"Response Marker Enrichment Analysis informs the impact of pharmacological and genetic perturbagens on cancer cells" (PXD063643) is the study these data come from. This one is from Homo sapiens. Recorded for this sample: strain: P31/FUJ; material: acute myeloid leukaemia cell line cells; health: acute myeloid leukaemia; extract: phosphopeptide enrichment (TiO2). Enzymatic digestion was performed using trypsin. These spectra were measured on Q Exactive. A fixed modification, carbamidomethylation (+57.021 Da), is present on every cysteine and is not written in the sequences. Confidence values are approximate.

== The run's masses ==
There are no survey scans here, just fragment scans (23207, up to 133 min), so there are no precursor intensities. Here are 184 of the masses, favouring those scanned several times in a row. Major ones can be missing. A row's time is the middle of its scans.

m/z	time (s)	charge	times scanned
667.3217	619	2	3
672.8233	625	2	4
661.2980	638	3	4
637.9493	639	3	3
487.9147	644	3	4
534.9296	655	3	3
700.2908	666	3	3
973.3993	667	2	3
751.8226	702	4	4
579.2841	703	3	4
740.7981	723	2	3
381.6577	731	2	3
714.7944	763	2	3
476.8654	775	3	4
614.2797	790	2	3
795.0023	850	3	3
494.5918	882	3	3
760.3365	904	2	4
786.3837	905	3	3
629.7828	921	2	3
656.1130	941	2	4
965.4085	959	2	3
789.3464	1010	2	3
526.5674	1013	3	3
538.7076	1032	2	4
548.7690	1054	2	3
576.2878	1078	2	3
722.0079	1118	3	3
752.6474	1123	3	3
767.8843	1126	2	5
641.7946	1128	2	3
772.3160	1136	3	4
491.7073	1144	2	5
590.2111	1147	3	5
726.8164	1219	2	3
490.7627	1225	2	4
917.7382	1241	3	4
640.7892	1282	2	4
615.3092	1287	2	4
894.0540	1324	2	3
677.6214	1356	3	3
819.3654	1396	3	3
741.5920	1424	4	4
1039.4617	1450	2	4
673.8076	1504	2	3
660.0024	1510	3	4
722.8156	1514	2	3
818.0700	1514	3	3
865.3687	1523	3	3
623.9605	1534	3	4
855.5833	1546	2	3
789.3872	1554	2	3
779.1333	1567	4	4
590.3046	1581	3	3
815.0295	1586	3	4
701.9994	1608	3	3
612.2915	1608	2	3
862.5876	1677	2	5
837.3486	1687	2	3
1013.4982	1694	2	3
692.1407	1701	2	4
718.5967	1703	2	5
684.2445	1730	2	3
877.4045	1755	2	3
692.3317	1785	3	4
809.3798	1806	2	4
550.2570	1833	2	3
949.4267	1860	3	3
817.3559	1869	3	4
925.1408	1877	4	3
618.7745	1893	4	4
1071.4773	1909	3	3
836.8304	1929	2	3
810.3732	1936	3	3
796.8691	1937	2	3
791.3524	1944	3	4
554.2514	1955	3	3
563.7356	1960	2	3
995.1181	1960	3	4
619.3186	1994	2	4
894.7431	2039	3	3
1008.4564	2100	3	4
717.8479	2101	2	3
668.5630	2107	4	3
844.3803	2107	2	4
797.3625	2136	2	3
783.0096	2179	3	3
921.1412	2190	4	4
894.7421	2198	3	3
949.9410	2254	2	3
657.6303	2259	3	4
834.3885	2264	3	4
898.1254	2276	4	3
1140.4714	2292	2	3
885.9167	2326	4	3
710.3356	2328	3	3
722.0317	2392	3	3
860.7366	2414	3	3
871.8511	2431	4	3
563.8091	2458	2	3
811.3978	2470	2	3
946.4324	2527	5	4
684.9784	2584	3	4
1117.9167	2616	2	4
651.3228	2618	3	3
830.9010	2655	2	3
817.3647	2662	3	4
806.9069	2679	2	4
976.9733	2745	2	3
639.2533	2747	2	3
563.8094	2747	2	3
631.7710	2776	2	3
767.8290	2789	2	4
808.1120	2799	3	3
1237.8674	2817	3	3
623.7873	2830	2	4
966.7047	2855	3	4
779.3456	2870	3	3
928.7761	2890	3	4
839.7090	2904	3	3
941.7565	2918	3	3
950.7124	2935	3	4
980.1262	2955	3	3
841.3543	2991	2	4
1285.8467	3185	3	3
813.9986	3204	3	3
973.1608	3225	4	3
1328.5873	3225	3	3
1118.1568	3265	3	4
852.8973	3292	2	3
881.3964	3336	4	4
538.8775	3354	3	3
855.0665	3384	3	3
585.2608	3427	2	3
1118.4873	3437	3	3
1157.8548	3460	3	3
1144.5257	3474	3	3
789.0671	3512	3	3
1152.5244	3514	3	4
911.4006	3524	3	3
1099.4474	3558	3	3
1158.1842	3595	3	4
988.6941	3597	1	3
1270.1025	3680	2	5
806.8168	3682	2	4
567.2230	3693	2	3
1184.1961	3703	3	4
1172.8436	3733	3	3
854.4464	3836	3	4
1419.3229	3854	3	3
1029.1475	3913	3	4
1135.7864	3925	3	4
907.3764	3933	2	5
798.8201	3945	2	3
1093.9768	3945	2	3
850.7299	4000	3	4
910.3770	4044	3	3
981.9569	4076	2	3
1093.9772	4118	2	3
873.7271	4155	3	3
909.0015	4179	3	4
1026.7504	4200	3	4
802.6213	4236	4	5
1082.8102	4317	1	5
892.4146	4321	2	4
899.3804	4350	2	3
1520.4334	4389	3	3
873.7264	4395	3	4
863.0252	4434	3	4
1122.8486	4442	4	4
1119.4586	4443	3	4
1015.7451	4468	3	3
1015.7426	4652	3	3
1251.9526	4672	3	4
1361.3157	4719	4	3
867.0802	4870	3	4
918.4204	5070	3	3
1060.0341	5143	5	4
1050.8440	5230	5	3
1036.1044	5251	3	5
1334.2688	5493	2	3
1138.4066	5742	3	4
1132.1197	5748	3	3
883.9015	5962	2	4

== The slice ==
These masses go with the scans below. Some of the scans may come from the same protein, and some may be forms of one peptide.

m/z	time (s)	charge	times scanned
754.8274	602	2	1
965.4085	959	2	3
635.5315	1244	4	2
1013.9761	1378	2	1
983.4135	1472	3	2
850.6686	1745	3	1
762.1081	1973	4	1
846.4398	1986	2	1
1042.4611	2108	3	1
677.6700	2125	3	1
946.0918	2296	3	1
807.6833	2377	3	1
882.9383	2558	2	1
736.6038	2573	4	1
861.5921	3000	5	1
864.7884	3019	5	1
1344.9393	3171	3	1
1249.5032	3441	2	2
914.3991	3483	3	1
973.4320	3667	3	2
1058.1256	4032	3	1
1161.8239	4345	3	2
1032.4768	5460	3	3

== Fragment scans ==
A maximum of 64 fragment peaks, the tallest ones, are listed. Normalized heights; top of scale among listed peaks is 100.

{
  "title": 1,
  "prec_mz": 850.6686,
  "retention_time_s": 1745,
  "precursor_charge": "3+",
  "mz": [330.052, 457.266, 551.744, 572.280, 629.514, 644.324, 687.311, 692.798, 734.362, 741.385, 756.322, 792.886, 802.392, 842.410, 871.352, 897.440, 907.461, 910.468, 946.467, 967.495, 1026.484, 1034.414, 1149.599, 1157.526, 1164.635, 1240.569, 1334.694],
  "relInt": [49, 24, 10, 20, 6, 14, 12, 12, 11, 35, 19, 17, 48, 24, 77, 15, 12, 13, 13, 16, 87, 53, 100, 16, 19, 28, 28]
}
Likeliest peptide: GSQVTHSSLEMTCYDS(ph)DDANPR
Posterior probability: 0.90
Not ruled out: nothing close
Explained peaks: 1026.484 is b10 | 871.352 is y8-H3PO4 | 1034.414 is y9-H3PO4 | 1240.569 is b12-H2O | 572.280 is y5 | 756.322 is y7-H3PO4 | 1157.526 is b11 | 897.440 is b9 | 687.311 is y6

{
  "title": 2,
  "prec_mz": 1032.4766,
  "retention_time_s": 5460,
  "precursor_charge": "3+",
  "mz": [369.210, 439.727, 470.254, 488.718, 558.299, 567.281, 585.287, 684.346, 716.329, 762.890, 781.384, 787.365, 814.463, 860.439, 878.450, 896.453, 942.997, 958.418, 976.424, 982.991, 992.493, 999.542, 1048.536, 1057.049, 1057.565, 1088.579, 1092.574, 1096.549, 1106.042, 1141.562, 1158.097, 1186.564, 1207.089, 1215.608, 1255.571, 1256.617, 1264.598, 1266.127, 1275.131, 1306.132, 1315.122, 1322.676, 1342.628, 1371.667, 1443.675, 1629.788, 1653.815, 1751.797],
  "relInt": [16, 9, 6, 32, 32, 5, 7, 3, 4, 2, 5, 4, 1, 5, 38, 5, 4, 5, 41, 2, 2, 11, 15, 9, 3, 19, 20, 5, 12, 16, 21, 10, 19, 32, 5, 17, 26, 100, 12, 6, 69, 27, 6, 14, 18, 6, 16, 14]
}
Likeliest peptide: (ac)-AAAITDMADLEELSRLS(ph)PLPPGS(ph)PGSAAR
Posterior probability: 0.95
Not ruled out: nothing close
Explained peaks: 1315.122 is y25-H3PO4++ | 976.424 is y10 | 878.450 is y10-H3PO4 | 558.299 is y6 | 488.718 is y10++ | 1264.598 is y24-H3PO4++ | 1088.579 is y12-H3PO4 | 1207.089 is y23-H3PO4++ | 1141.562 is y22-H3PO4++ | 369.210 is b4 | 1048.536 is y20-H3PO4++ | 1371.667 is y26-H3PO4++ | 1106.042 is y21-H3PO4++ | 1186.564 is y12 | 439.727 is y10-H3PO4++ | 585.287 is b6 | 1629.788 is b15 | 470.254 is b5 | 567.281 is b6-H2O | 781.384 is y9-H3PO4 | 958.418 is y10-H2O | 716.329 is b7 | 787.365 is b8 | 684.346 is y8-H3PO4 | 762.890 is y15-H3PO4++

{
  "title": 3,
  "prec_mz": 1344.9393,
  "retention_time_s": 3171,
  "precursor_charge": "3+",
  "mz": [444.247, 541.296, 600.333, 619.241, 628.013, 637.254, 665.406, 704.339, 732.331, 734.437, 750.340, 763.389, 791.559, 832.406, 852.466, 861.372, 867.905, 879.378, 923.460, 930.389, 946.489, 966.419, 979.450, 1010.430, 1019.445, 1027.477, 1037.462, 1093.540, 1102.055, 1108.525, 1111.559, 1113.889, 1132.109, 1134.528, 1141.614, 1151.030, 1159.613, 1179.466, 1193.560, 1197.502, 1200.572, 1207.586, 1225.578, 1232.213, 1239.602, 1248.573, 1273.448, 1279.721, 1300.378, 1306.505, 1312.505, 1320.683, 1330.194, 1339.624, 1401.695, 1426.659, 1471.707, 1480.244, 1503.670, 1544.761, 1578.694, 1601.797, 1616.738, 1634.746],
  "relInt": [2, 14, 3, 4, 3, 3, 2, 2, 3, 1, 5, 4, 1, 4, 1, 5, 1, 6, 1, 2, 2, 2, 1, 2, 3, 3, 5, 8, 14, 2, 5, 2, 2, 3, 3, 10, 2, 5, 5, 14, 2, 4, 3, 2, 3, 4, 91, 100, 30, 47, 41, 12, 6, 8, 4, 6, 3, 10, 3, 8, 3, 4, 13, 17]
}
Likeliest peptide: EGPTDHLESACPLNLPLQNNHTAADMYLS(ph)PVRS(ph)PK
Posterior probability: 0.85
Not ruled out: anything else [0.15]
Explained peaks: 1634.746 is b15 | 1197.502 is b11 | 1616.738 is b15-H2O | 1151.030 is y20-H3PO4++ | 1339.624 is b25-H2O++ | 879.378 is b8 | 1037.462 is b10 | 750.340 is b7 | 861.372 is b8-H2O | 1179.466 is b11-H2O | 1207.586 is y21-H3PO4++ | 619.241 is b6-H2O | 763.389 is y6 | 832.406 is y7-H3PO4 | 732.331 is b7-H2O | 1503.670 is b14-H2O | 637.254 is b6 | 1019.445 is b10-H2O | 1239.602 is y10-H3PO4 | 665.406 is y6-H3PO4 | 966.419 is b9 | 930.389 is y7 | 867.905 is y15-H3PO4++

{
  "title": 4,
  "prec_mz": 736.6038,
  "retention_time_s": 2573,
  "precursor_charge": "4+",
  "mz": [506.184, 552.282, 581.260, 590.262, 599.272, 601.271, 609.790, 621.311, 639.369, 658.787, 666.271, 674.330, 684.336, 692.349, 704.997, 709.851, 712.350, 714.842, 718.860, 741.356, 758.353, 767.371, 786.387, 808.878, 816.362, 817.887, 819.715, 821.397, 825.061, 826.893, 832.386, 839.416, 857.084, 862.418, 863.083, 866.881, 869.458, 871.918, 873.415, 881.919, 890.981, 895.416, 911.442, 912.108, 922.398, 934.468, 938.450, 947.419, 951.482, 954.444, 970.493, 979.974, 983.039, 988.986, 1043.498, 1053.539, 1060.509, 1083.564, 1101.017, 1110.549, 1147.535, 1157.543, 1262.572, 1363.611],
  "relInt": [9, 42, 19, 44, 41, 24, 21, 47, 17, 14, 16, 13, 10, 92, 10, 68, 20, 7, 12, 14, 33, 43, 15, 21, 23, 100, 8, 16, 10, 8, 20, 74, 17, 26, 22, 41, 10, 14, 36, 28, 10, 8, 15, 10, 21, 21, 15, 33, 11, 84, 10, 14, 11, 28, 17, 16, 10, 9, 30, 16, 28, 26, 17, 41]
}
Likeliest peptide: LFLDHDKTLQTDSIDS(ph)FETQRTPR
Posterior probability: 0.50
Not ruled out: LFLDHDKTLQTDSIDSFETQRT(ph)PR [0.35]; LFLDHDKTLQTDSIDSFET(ph)QRTPR [0.05]
The site of the modification is ambiguous.
Explained peaks for the leading candidate: 817.887 is y14-H3PO4++ | 709.851 is y12-H3PO4++ | 767.371 is y13-H3PO4++ | 552.282 is y9-H3PO4++ | 866.881 is y14++ | 881.919 is y15-H3PO4++ | 988.986 is y17-H3PO4++ | 601.271 is y9++ | 816.362 is y13++ | 609.790 is y10-H3PO4++ | 922.398 is y15-NH3++ | 639.369 is y5-H2O | 1110.549 is y19-H3PO4++ | 938.450 is y16-H3PO4++ | 741.356 is b6 | 658.787 is y10++ | 979.974 is b17-H3PO4++ | 871.918 is b15++ | 869.458 is b7 | 970.493 is b8 | 1083.564 is b9

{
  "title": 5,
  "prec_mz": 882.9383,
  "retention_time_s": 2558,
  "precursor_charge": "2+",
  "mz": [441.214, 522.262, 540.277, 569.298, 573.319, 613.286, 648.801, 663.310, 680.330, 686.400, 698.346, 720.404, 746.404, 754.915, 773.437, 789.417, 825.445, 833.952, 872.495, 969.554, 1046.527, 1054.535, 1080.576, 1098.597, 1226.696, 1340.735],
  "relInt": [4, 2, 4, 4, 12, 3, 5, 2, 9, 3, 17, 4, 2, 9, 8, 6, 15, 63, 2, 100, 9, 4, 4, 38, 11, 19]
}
Likeliest peptide: SAS(ph)VNKEPVSLPGIMR
Posterior probability: 0.80
Not ruled out: S(ph)ASVNKEPVSLPGIMR [0.20]
The site of the modification is ambiguous.
Explained peaks for the leading candidate: 969.554 is y9 | 833.952 is prec-H3PO4++ | 1098.597 is y10 | 1340.735 is y12 | 698.346 is b7-H3PO4 | 573.319 is y5 | 1226.696 is y11 | 754.915 is y14-H3PO4++ | 773.437 is y7 | 1080.576 is y10-H2O | 720.404 is y13++ | 569.298 is b6-H3PO4 | 441.214 is b5-H3PO4 | 686.400 is y6 | 872.495 is y8

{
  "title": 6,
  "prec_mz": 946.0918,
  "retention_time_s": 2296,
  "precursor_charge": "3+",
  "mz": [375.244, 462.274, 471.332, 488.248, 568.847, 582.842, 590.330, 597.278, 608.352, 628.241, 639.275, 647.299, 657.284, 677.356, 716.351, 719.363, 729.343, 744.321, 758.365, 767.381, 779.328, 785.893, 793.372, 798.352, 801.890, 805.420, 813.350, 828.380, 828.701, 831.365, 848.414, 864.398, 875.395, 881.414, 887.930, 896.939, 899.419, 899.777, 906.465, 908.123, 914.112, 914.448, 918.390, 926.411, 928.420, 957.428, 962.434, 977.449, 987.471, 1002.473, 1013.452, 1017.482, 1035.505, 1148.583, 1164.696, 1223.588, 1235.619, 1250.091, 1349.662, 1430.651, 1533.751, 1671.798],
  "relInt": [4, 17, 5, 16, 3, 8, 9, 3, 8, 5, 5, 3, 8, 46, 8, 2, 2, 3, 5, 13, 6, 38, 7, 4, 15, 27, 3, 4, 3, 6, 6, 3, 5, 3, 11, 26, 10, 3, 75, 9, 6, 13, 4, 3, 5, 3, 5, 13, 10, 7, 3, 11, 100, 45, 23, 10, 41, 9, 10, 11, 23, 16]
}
Likeliest peptide: SQSSEGVSSLSSS(ph)PSNSLETQSQSLSR
Posterior probability: 0.75
Not ruled out: anything else [0.25]
Explained peaks: 1035.505 is y9 | 906.465 is y8 | 677.356 is y6 | 1148.583 is y10 | 1235.619 is y11 | 805.420 is y7 | 1533.751 is y14 | 462.274 is y4 | 801.890 is y15-H3PO4++ | 767.381 is y14++ | 1017.482 is y9-H2O | 1349.662 is y12 | 590.330 is y5 | 657.284 is b7-H2O | 962.434 is b10 | 758.365 is y14-H2O++ | 744.321 is b8-H2O

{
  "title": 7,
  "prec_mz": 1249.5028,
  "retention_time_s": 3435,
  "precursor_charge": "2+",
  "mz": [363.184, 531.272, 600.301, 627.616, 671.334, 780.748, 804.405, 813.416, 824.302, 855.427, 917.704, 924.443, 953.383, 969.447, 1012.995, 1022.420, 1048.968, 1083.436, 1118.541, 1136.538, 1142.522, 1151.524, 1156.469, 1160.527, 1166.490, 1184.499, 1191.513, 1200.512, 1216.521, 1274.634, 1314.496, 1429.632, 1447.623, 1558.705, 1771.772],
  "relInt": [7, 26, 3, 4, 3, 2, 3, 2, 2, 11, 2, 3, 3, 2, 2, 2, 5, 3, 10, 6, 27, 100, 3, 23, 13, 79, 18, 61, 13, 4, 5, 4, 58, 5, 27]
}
Likeliest peptide: SSEFEDFWRPPS(ph)PSAS(ph)PASEK
Posterior probability: 0.85
Not ruled out: anything else [0.15]
Explained peaks: 1184.499 is b9 | 1200.512 is prec-H3PO4++ | 1447.623 is b12-H3PO4 | 531.272 is y5 | 1216.521 is y12-H3PO4 | 1166.490 is b9-H2O | 855.427 is y9-H3PO4 | 363.184 is y3 | 1048.968 is y18-H3PO4++ | 1314.496 is y12 | 1558.705 is y14-H3PO4 | 953.383 is y9 | 671.334 is y7-H3PO4 | 600.301 is y6-H3PO4 | 1022.420 is y10-H3PO4 | 824.302 is b7-H2O

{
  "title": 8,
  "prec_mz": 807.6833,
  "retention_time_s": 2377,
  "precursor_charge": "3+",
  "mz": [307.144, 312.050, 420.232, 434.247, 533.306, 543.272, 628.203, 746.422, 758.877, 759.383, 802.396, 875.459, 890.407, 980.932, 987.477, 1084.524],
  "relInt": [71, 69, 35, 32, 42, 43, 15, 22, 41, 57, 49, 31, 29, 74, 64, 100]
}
Likeliest peptide: FSKPPEDDDANS(ph)YENVLICK
Posterior probability: 0.80
Not ruled out: FS(ph)KPPEDDDANSYENVLICK [0.10]; anything else [0.10]
The site of the modification is ambiguous.
Explained peaks for the leading candidate: 980.932 is y17-H3PO4++ | 307.144 is y2 | 533.306 is y4 | 420.232 is y3 | 875.459 is y7 | 746.422 is y6

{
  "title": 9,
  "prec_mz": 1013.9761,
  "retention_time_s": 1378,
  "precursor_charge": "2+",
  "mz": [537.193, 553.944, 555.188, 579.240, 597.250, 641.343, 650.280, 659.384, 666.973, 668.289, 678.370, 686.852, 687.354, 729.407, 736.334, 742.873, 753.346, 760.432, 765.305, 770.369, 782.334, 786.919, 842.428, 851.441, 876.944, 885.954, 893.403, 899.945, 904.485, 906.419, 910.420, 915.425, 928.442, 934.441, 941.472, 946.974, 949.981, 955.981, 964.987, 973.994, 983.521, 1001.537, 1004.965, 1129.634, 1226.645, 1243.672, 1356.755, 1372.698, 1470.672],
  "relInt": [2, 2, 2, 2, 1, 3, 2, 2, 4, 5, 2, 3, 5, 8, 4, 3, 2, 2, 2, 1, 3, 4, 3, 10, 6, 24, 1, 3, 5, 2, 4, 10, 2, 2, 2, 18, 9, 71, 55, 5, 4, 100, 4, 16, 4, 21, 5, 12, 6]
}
Likeliest peptide: ASS(ph)EDTLNKPGSTAASGVVR
Posterior probability: 0.95
Not ruled out: AS(ph)SEDTLNKPGSTAASGVVR [0.05]
The site of the modification is ambiguous.
Explained peaks for the leading candidate: 1001.537 is y11 | 964.987 is prec-H3PO4++ | 885.954 is y18-H3PO4++ | 1243.672 is y13 | 1129.634 is y12 | 851.441 is y17++ | 729.407 is y15++ | 904.485 is y10 | 1356.755 is y14 | 983.521 is y11-H2O | 1226.645 is y13-NH3 | 1004.965 is prec-H2O++ | 786.919 is y16++ | 842.428 is y17-H2O++ | 760.432 is y8 | 659.384 is y7 | 928.442 is b9-H3PO4

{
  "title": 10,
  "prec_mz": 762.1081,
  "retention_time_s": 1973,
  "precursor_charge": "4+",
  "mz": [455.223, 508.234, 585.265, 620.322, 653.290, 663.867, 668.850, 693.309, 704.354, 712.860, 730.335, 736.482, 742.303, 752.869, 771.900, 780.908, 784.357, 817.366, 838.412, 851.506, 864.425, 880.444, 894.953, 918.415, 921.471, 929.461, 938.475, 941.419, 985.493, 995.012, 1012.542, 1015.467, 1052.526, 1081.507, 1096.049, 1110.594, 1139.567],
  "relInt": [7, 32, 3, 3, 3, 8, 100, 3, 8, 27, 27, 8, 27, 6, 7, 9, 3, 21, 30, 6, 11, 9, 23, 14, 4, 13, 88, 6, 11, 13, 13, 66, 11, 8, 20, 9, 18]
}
Likeliest peptide: TGS(ph)NISGASSDISLDEQYKHQLEETKK
Posterior probability: 0.40
Not ruled out: T(ph)GSNISGASSDISLDEQYKHQLEETKK [0.30]; TGSNIS(ph)GASSDISLDEQYKHQLEETKK [0.15]; anything else [0.15]
The site of the modification is ambiguous.
Explained peaks for the leading candidate: 938.475 is y15++ | 838.412 is y13++ | 894.953 is y14++ | 1096.049 is y18++ | 1139.567 is y19++ | 929.461 is y15-H2O++ | 1012.542 is y8 | 995.012 is y16++ | 1052.526 is y17++ | 780.908 is y12++ | 455.223 is b5-H3PO4 | 771.900 is y12-H2O++

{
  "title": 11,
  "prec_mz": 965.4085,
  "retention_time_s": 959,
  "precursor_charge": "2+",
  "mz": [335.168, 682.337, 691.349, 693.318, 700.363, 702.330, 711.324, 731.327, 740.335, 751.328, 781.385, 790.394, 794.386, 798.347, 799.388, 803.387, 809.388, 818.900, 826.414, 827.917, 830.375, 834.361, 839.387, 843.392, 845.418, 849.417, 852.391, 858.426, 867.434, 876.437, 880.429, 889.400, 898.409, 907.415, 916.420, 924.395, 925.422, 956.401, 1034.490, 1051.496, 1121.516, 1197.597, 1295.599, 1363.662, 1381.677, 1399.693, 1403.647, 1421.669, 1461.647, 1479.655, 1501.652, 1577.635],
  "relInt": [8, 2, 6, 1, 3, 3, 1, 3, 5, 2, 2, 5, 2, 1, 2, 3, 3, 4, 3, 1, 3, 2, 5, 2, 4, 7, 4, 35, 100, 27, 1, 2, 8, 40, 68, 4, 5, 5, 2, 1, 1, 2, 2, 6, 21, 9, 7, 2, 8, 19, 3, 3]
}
Likeliest peptide: PGPTPSGTNVGS(ph)SGRS(ph)PSK
Posterior probability: 0.55
Not ruled out: PGPTPS(ph)GTNVGSSGRS(ph)PSK [0.10]; PGPTPSGTNVGS(ph)SGRSPS(ph)K [0.05]; PGPTPSGT(ph)NVGSSGRS(ph)PSK [0.05]; anything else [0.25]
The site of the modification is ambiguous.
Explained peaks for the leading candidate: 916.420 is prec-H3PO4++ | 1479.655 is y15-H3PO4 | 335.168 is b4-H2O | 956.401 is prec-H2O++ | 740.335 is y15-H3PO4++ | 839.387 is y17-H3PO4++ | 924.395 is y9-H3PO4 | 1501.652 is b16-H3PO4 | 700.363 is y7-H3PO4 | 1577.635 is y15 | 809.388 is b9 | 781.385 is a9 | 751.328 is b16-H3PO4++ | 1034.490 is b12-H3PO4 | 1295.599 is y13-H3PO4 | 1121.516 is b13-H3PO4 | 693.318 is y6-H2O | 798.347 is y7 | 711.324 is y6

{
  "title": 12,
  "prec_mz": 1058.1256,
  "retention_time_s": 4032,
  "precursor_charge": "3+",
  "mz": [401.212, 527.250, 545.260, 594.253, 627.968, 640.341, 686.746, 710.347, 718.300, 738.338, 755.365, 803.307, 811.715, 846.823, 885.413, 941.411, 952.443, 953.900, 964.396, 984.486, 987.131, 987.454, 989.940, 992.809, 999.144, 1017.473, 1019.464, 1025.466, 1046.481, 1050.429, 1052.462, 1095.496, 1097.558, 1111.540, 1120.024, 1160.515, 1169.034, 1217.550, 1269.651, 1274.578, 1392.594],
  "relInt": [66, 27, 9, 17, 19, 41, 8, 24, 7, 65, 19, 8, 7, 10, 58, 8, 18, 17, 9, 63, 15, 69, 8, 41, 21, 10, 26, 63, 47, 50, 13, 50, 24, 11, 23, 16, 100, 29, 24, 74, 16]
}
Likeliest peptide: DSLLDGHFVLATLSDTDSHS(ph)QDLGS(ph)PER
Posterior probability: 0.90
Not ruled out: DSLLDGHFVLATLSDTDS(ph)HSQDLGS(ph)PER [0.05]
The site of the modification is ambiguous.
Explained peaks for the leading candidate: 1169.034 is b22-H3PO4++ | 1274.578 is b23++ | 401.212 is y3 | 738.338 is b7 | 984.486 is b9 | 1025.466 is prec-H3PO4+++ | 885.413 is b8 | 1050.429 is y9-H3PO4 | 1095.496 is y20-H3PO4++ | 640.341 is y6-H3PO4 | 527.250 is y5-H3PO4 | 1269.651 is b12 | 710.347 is a7 | 1097.558 is b10 | 755.365 is y7-H3PO4 | 953.900 is y17-H3PO4++ | 594.253 is y10-H3PO4++ | 1160.515 is b21++ | 1052.462 is prec-NH3+++ | 1111.540 is b21-H3PO4++ | 846.823 is y15-H3PO4++ | 964.396 is y8-NH3 | 686.746 is y11++ | 803.307 is y14-H3PO4++

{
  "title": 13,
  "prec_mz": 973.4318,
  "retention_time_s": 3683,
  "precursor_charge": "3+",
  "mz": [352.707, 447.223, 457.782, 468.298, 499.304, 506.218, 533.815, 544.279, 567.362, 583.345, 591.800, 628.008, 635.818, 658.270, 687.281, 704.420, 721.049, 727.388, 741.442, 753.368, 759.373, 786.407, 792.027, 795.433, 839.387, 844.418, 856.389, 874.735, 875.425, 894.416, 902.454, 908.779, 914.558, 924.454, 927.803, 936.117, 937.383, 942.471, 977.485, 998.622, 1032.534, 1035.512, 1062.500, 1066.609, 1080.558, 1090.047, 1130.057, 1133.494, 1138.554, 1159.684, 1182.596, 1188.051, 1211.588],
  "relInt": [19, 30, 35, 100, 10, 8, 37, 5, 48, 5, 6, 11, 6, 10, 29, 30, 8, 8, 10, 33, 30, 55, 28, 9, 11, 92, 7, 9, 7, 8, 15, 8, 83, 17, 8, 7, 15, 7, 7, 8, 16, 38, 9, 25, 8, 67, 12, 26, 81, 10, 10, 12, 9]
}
Likeliest peptide: ISYT(ph)PPES(ph)PVPSYASST(ph)PLHVPVPR
Posterior probability: 0.25
Not ruled out: IS(ph)YTPPES(ph)PVPSYASST(ph)PLHVPVPR [0.15]; ISYT(ph)PPES(ph)PVPSYASS(ph)TPLHVPVPR [0.10]; ISYT(ph)PPES(ph)PVPSYAS(ph)STPLHVPVPR [0.10]; anything else [0.40]
The site of the modification is ambiguous.
Explained peaks for the leading candidate: 468.298 is y4 | 844.418 is y15++ | 914.558 is y8 | 1138.554 is y21-H3PO4++ | 1090.047 is y20-H3PO4++ | 567.362 is y5 | 457.782 is y8++ | 704.420 is y6 | 447.223 is b4-H3PO4 | 1133.494 is b10-H3PO4 | 352.707 is y6++ | 937.383 is b8-H3PO4 | 499.304 is y9-H3PO4++ | 1182.596 is y10 | 795.433 is y15-H3PO4++ | 942.471 is y17++ | 591.800 is y10++ | 544.279 is b5-H3PO4

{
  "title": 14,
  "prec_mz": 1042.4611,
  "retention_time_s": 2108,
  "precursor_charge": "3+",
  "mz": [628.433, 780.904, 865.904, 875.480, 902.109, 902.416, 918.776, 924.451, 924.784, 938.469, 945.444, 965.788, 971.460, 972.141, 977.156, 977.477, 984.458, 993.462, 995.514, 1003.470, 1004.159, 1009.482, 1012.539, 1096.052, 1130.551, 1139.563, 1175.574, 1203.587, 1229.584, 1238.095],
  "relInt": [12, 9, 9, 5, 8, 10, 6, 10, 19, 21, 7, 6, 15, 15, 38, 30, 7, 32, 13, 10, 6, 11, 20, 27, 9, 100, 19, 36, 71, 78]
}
Likeliest peptide: TGS(ph)NIS(ph)GASSDISLDEQYKHQLEETKK
Posterior probability: 0.50
Not ruled out: T(ph)GSNIS(ph)GASSDISLDEQYKHQLEETKK [0.25]; T(ph)GS(ph)NISGASSDISLDEQYKHQLEETKK [0.05]; anything else [0.20]
The site of the modification is ambiguous.
Explained peaks for the leading candidate: 1139.563 is y19++ | 1238.095 is y22-H3PO4++ | 1203.587 is y21++ | 1096.052 is y18++ | 938.469 is y15++ | 1012.539 is y8 | 995.514 is y8-NH3 | 1130.551 is y19-H2O++ | 780.904 is y12++ | 875.480 is y7

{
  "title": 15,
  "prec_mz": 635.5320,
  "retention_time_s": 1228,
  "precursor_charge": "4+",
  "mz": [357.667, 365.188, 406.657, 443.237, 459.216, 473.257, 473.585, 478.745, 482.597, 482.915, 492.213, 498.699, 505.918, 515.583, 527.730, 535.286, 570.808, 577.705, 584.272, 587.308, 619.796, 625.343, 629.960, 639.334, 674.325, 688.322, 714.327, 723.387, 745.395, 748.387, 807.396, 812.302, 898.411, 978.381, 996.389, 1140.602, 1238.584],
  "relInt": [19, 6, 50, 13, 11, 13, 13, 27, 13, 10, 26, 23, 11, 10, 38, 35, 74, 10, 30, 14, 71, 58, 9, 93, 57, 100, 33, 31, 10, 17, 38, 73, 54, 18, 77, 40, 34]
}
Likeliest peptide: RHSAS(ph)NLHALAHPAPSPGSCS(ph)PK
Posterior probability: 0.40
Not ruled out: RHS(ph)ASNLHALAHPAPSPGSCS(ph)PK [0.30]; RHSAS(ph)NLHALAHPAPSPGS(ph)CSPK [0.10]; RHS(ph)ASNLHALAHPAPSPGS(ph)CSPK [0.05]
The site of the modification is ambiguous.
Explained peaks for the leading candidate: 688.322 is b12++ | 639.334 is b12-H3PO4++ | 996.389 is y9 | 570.808 is b11-H3PO4++ | 812.302 is y7 | 619.796 is b11++ | 898.411 is y9-H3PO4 | 406.657 is y7++ | 1140.602 is b11-H3PO4 | 527.730 is b9++ | 535.286 is b10-H3PO4++ | 1238.584 is b11 | 714.327 is y7-H3PO4 | 723.387 is b14-H3PO4++ | 584.272 is b10++ | 478.745 is b9-H3PO4++ | 492.213 is b8++ | 498.699 is y9++ | 357.667 is y7-H3PO4++ | 978.381 is y9-H2O | 748.387 is b7-H3PO4 | 459.216 is b12+++

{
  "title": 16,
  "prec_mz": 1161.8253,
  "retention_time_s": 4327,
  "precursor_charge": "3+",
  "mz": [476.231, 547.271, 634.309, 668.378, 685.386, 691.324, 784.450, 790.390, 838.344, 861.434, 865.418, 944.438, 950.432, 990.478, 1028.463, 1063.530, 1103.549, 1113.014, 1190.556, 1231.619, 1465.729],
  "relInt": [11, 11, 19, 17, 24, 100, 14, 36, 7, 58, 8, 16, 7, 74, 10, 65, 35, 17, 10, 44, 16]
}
Likeliest peptide: NVLSSLAVYAEDS(ph)EPES(ph)DGEAGIEAVGSAAEEK
Posterior probability: 0.60
Not ruled out: NVLSSLAVY(ph)AEDS(ph)EPESDGEAGIEAVGSAAEEK [0.20]; NVLSSLAVY(ph)AEDSEPES(ph)DGEAGIEAVGSAAEEK [0.10]
The site of the modification is ambiguous.
Explained peaks for the leading candidate: 691.324 is y7 | 990.478 is y10 | 861.434 is y9 | 1231.619 is y13 | 790.390 is y8 | 1103.549 is y11 | 685.386 is b7 | 634.309 is y6 | 784.450 is b8 | 547.271 is y5 | 476.231 is y4

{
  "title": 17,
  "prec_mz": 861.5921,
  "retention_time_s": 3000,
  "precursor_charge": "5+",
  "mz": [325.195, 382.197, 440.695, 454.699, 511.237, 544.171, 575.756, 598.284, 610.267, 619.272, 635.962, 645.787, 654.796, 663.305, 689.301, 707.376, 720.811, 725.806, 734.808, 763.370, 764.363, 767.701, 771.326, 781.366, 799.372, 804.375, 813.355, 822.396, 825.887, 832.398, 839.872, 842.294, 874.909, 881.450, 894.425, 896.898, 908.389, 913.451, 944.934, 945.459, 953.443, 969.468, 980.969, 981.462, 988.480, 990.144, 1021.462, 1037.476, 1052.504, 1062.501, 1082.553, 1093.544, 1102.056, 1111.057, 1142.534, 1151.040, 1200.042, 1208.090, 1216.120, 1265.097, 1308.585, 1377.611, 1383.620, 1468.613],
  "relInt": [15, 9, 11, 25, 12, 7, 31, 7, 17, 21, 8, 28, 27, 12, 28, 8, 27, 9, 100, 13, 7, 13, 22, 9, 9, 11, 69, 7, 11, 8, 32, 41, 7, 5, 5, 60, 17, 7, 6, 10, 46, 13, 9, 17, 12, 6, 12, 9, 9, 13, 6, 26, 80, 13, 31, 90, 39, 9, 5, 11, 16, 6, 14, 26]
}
Relative to scan 3, this peptide measures about 271.13 Da heavier. Moved by the same mass: scan 3's b6 to 908.389 (b8 here), b7 to 1021.462 (b9 here), b10 to 1308.585 (b12 here), b11 to 1468.613 (b13 here).
Likeliest peptide: DREGPTDHLESACPLNLPLQNNHTAADMYLS(ph)PVRS(ph)PK
Posterior probability: 0.65
Not ruled out: DREGPTDHLESACPLNLPLQNNHTAADMY(ph)LSPVRS(ph)PK [0.15]; DREGPTDHLESACPLNLPLQNNHT(ph)AADMYLSPVRS(ph)PK [0.05]; anything else [0.15]
The site of the modification is ambiguous.
Explained peaks for the leading candidate: 734.808 is b13++ | 1151.040 is y20-H3PO4++ | 896.898 is b16++ | 953.443 is b17++ | 1200.042 is y20++ | 839.872 is b15++ | 575.756 is b10++ | 645.787 is b12-H2O++ | 654.796 is b12++ | 1468.613 is b13 | 454.699 is b8++ | 771.326 is b7 | 619.272 is b11++ | 610.267 is b11-H2O++ | 908.389 is b8 | 1308.585 is b12 | 511.237 is b9++ | 1021.462 is b9 | 725.806 is b13-H2O++ | 799.372 is y14-H3PO4++ | 382.197 is y6++ | 635.962 is b17+++ | 832.398 is y7-H3PO4 | 944.934 is b17-NH3++

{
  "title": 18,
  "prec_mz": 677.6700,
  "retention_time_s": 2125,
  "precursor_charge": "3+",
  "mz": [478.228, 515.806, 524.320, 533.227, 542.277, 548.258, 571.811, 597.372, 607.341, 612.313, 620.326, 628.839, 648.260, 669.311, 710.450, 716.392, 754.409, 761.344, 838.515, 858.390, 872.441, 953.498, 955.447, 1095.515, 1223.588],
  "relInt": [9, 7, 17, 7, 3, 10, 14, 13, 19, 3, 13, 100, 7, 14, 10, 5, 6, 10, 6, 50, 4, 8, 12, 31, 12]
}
Likeliest peptide: KVQVAALQAS(ph)PPLDQDDR
Posterior probability: 0.90
Not ruled out: nothing close
Explained peaks: 858.390 is y7 | 1095.515 is y10-H3PO4 | 597.372 is b6 | 955.447 is y8 | 548.258 is y10-H3PO4++ | 761.344 is y6 | 710.450 is b7 | 478.228 is y8++ | 648.260 is y5 | 533.227 is y4 | 838.515 is b8

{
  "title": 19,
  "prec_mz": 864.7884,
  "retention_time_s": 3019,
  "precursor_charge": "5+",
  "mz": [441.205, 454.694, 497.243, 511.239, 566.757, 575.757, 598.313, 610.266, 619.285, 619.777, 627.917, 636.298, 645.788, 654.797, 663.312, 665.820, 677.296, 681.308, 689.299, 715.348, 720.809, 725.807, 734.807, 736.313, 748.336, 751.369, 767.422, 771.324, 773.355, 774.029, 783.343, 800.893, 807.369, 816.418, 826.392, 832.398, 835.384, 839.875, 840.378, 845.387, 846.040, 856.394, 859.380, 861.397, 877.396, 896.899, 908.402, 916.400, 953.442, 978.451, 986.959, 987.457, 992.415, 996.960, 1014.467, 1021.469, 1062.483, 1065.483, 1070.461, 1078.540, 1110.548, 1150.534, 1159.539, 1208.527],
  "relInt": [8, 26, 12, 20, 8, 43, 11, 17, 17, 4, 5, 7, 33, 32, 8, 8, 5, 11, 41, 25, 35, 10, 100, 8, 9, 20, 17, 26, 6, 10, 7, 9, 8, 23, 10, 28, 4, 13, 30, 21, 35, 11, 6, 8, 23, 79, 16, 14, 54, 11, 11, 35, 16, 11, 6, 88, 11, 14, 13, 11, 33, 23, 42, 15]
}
Likeliest peptide: DREGPTDHLESACPLNLPLQNNHTAADM(ox)YLS(ph)PVRS(ph)PK
Posterior probability: 0.55
Not ruled out: DREGPTDHLESACPLNLPLQNNHT(ph)AADM(ox)YLSPVRS(ph)PK [0.15]; DREGPTDHLESACPLNLPLQNNHT(ph)AADM(ox)YLS(ph)PVRSPK [0.10]; DREGPTDHLESACPLNLPLQNNHTAADM(ox)Y(ph)LSPVRS(ph)PK [0.05]; anything else [0.15]
The site of the modification is ambiguous.
Explained peaks for the leading candidate: 734.807 is b13++ | 1021.469 is b9 | 896.899 is b16++ | 953.442 is b17++ | 575.757 is b10++ | 645.788 is b12-H2O++ | 654.797 is b12++ | 832.398 is y7-H3PO4 | 454.694 is b8++ | 771.324 is b7 | 1150.534 is b10 | 511.239 is b9++ | 610.266 is b11-H2O++ | 619.285 is b11++ | 908.402 is b8 | 839.875 is b15++ | 725.807 is b13-H2O++ | 861.397 is prec-NH3^5 | 566.757 is b10-H2O++ | 807.369 is y14-H3PO4++ | 783.343 is b14++ | 677.296 is y10++

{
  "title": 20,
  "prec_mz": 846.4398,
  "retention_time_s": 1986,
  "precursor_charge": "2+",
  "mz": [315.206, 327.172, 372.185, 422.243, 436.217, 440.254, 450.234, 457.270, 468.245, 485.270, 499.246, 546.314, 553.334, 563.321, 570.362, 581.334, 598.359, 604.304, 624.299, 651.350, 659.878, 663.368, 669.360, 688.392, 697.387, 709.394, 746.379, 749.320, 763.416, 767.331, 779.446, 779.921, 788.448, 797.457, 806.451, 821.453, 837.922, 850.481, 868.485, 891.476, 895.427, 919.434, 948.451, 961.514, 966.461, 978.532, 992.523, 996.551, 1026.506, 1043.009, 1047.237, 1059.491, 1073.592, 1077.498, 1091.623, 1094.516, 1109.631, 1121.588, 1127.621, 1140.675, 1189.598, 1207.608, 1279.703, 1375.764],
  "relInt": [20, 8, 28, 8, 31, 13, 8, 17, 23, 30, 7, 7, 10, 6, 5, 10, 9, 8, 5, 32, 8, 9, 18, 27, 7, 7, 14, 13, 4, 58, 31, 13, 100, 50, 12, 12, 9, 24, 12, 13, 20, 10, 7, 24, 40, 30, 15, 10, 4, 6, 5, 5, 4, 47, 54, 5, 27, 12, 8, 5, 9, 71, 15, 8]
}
Likeliest peptide: SLGNILQAKPTSS(ph)PAK
Posterior probability: 0.80
Not ruled out: SLGNILQAKPTS(ph)SPAK [0.15]
The site of the modification is ambiguous.
Explained peaks for the leading candidate: 1207.608 is y11 | 767.331 is y7 | 797.457 is b8 | 1077.498 is y10-NH3 | 966.461 is y9 | 779.446 is b8-H2O | 485.270 is b5 | 372.185 is b4 | 1109.631 is y11-H3PO4 | 468.245 is b5-NH3 | 895.427 is y8 | 315.206 is y3 | 669.360 is y7-H3PO4 | 1279.703 is b13-H3PO4 | 746.379 is y14++ | 749.320 is y7-H2O | 868.485 is y9-H3PO4 | 581.334 is b6-NH3 | 996.551 is y10-H3PO4 | 837.922 is prec-NH3++ | 1189.598 is y11-H2O | 598.359 is b6 | 604.304 is y11++ | 709.394 is b7-NH3 | 697.387 is y14-H3PO4++ | 948.451 is y9-H2O | 1094.516 is y10 | 570.362 is a6

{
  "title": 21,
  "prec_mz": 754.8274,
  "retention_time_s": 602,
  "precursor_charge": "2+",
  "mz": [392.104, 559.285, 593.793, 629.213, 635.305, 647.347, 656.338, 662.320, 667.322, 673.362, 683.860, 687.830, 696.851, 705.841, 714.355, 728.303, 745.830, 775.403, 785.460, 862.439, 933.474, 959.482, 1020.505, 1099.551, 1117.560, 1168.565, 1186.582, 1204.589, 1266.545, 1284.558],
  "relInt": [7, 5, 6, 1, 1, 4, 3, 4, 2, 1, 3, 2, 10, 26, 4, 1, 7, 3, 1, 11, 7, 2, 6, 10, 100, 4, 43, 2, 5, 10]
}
Likeliest peptide: SHS(ph)PSASQSGSQLR
Posterior probability: 0.99
Not ruled out: nothing close
Explained peaks: 1117.560 is y11 | 1186.582 is y12-H3PO4 | 705.841 is prec-H3PO4++ | 862.439 is y8 | 1099.551 is y11-H2O | 1284.558 is y12 | 933.474 is y9 | 745.830 is prec-H2O++ | 593.793 is y12-H3PO4++ | 1020.505 is y10 | 559.285 is y11++ | 1266.545 is y12-H2O | 647.347 is y6 | 662.320 is y13-H3PO4++ | 775.403 is y7 | 629.213 is b6-H2O

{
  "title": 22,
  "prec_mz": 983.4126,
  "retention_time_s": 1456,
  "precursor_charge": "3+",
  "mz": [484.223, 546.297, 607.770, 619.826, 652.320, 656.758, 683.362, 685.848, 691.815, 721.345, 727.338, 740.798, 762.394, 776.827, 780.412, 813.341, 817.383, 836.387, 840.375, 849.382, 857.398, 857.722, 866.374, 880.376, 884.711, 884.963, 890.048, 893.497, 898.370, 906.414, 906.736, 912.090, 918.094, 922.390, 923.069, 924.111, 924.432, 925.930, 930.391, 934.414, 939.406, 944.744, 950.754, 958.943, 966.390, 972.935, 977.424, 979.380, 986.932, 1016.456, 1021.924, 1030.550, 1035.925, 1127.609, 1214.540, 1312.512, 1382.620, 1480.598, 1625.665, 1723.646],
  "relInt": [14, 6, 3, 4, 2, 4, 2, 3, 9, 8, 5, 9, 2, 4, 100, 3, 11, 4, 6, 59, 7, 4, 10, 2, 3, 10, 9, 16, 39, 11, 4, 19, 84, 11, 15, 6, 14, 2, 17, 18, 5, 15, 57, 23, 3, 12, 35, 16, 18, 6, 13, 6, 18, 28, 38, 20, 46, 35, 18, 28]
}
Likeliest peptide: LS(ph)PERSS(ph)DSESNENEPHLPHGVSQR
Posterior probability: 0.50
Not ruled out: LS(ph)PERS(ph)SDSESNENEPHLPHGVSQR [0.30]; anything else [0.20]
The site of the modification is ambiguous.
Explained peaks for the leading candidate: 780.412 is y7 | 950.754 is prec-H3PO4+++ | 1723.646 is b15-H3PO4 | 1127.609 is y10 | 958.943 is y17++ | 1035.925 is b18-H3PO4++ | 979.380 is b17-H3PO4++ | 893.497 is y8 | 906.414 is y16-H2O++ | 890.048 is y23+++ | 546.297 is y5 | 1030.550 is y9 | 1016.456 is y18++ | 619.826 is y11-H2O++ | 685.848 is y12++ | 683.362 is y6 | 762.394 is y7-H2O

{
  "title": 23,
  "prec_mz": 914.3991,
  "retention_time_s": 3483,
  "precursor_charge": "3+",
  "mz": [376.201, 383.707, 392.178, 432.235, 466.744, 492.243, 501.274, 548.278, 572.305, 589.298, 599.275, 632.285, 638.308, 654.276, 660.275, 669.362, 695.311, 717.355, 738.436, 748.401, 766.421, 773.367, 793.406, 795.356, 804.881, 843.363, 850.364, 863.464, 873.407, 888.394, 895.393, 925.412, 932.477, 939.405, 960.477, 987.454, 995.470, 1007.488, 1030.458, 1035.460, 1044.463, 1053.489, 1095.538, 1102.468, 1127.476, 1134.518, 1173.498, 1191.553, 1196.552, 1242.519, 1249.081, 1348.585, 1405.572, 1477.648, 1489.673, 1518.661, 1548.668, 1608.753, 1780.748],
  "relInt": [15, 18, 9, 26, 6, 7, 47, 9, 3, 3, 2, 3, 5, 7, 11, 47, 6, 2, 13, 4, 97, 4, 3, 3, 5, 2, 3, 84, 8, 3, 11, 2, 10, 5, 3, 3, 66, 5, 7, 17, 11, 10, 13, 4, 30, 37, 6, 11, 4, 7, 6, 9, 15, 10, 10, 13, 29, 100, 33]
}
Likeliest peptide: FDIYDPFHPTDEAYS(ph)PPPAPEQK
Posterior probability: 0.99
Not ruled out: nothing close
Explained peaks: 1608.753 is y15-H3PO4 | 766.421 is y7 | 863.464 is y8 | 995.470 is y18-H3PO4++ | 501.274 is y4 | 669.362 is y6 | 1134.518 is y20-H3PO4++ | 1780.748 is b15-H3PO4 | 1548.668 is b13 | 432.235 is y8++ | 383.707 is y7++ | 1035.460 is b8 | 1095.538 is y10-H3PO4 | 1044.463 is y18++ | 932.477 is y9-H3PO4 | 1477.648 is b12 | 1348.585 is b11 | 548.278 is y10-H3PO4++ | 873.407 is y16-H3PO4++ | 492.243 is internal-PPAPE | 654.276 is b5 | 1030.458 is y9 | 466.744 is y9-H3PO4++ | 939.405 is b16-H3PO4++ | 804.881 is y15-H3PO4++ | 748.401 is y7-H2O | 572.305 is y5 | 589.298 is internal-PPPAPE

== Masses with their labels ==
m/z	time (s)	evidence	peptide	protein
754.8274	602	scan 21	SHS(ph)PSASQSGSQLR	LMO7
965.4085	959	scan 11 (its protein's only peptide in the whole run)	PGPTPSGTNVGS(ph)SGRS(ph)PSK (uncertain)	SEC61B, if the peptide is right (rests on one peptide)
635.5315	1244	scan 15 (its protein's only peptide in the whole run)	RHSAS(ph)NLHALAHPAPSPGSCS(ph)PK (site uncertain)	ZFP36L2 (rests on one peptide)
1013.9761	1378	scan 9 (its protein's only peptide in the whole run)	ASS(ph)EDTLNKPGSTAASGVVR (site uncertain)	SPECC1 (rests on one peptide)
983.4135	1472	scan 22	LS(ph)PERSS(ph)DSESNENEPHLPHGVSQR (site uncertain)	ELAC2
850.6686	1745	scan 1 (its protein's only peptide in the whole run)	GSQVTHSSLEMTCYDS(ph)DDANPR	NAV1 (rests on one peptide)
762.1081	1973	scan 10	TGS(ph)NISGASSDISLDEQYKHQLEETKK (site uncertain)	OSBP
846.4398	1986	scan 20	SLGNILQAKPTSS(ph)PAK (site uncertain)	TCOF1
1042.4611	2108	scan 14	TGS(ph)NIS(ph)GASSDISLDEQYKHQLEETKK (site uncertain)	OSBP
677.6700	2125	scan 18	KVQVAALQAS(ph)PPLDQDDR	TJP2
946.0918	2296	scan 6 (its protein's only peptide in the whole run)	SQSSEGVSSLSSS(ph)PSNSLETQSQSLSR (uncertain)	UBE4B, if the peptide is right (rests on one peptide)
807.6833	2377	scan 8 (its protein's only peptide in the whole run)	FSKPPEDDDANS(ph)YENVLICK (site uncertain)	LAT2 (rests on one peptide)
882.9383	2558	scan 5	SAS(ph)VNKEPVSLPGIMR (site uncertain)	LMO7
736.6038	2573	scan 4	LFLDHDKTLQTDSIDS(ph)FETQRTPR (site uncertain)	RB1
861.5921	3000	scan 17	DREGPTDHLESACPLNLPLQNNHTAADMYLS(ph)PVRS(ph)PK (site uncertain)	RB1
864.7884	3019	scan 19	DREGPTDHLESACPLNLPLQNNHTAADM(ox)YLS(ph)PVRS(ph)PK (site uncertain)	RB1
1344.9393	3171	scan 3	EGPTDHLESACPLNLPLQNNHTAADMYLS(ph)PVRS(ph)PK	RB1
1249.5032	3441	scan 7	SSEFEDFWRPPS(ph)PSAS(ph)PASEK	GFI1
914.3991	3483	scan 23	FDIYDPFHPTDEAYS(ph)PPPAPEQK	SCAF1
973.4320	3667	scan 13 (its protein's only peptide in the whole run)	ISYT(ph)PPES(ph)PVPSYASST(ph)PLHVPVPR (only a guess)	ETV6, if the peptide is right (rests on one peptide)
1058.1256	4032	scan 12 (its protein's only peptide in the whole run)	DSLLDGHFVLATLSDTDSHS(ph)QDLGS(ph)PER (site uncertain)	RAD9A (rests on one peptide)
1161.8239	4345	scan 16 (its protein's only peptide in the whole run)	NVLSSLAVYAEDS(ph)EPES(ph)DGEAGIEAVGSAAEEK (site uncertain)	SAP30BP (rests on one peptide)
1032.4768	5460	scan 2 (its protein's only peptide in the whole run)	(ac)-AAAITDMADLEELSRLS(ph)PLPPGS(ph)PGSAAR	AEBP2 (rests on one peptide)

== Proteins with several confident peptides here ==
- Scans 3, 4, 17 and 19: 3 peptides of Retinoblastoma-associated protein (RB1, P06400). These scans cover residues 335-358 and 578-614 of its 928 residues.
- Scans 5 and 21: 2 peptides of LIM domain only protein 7 (LMO7, Q8WWI1). These scans cover residues 1491-1506 and 1591-1604 of its 1683 residues.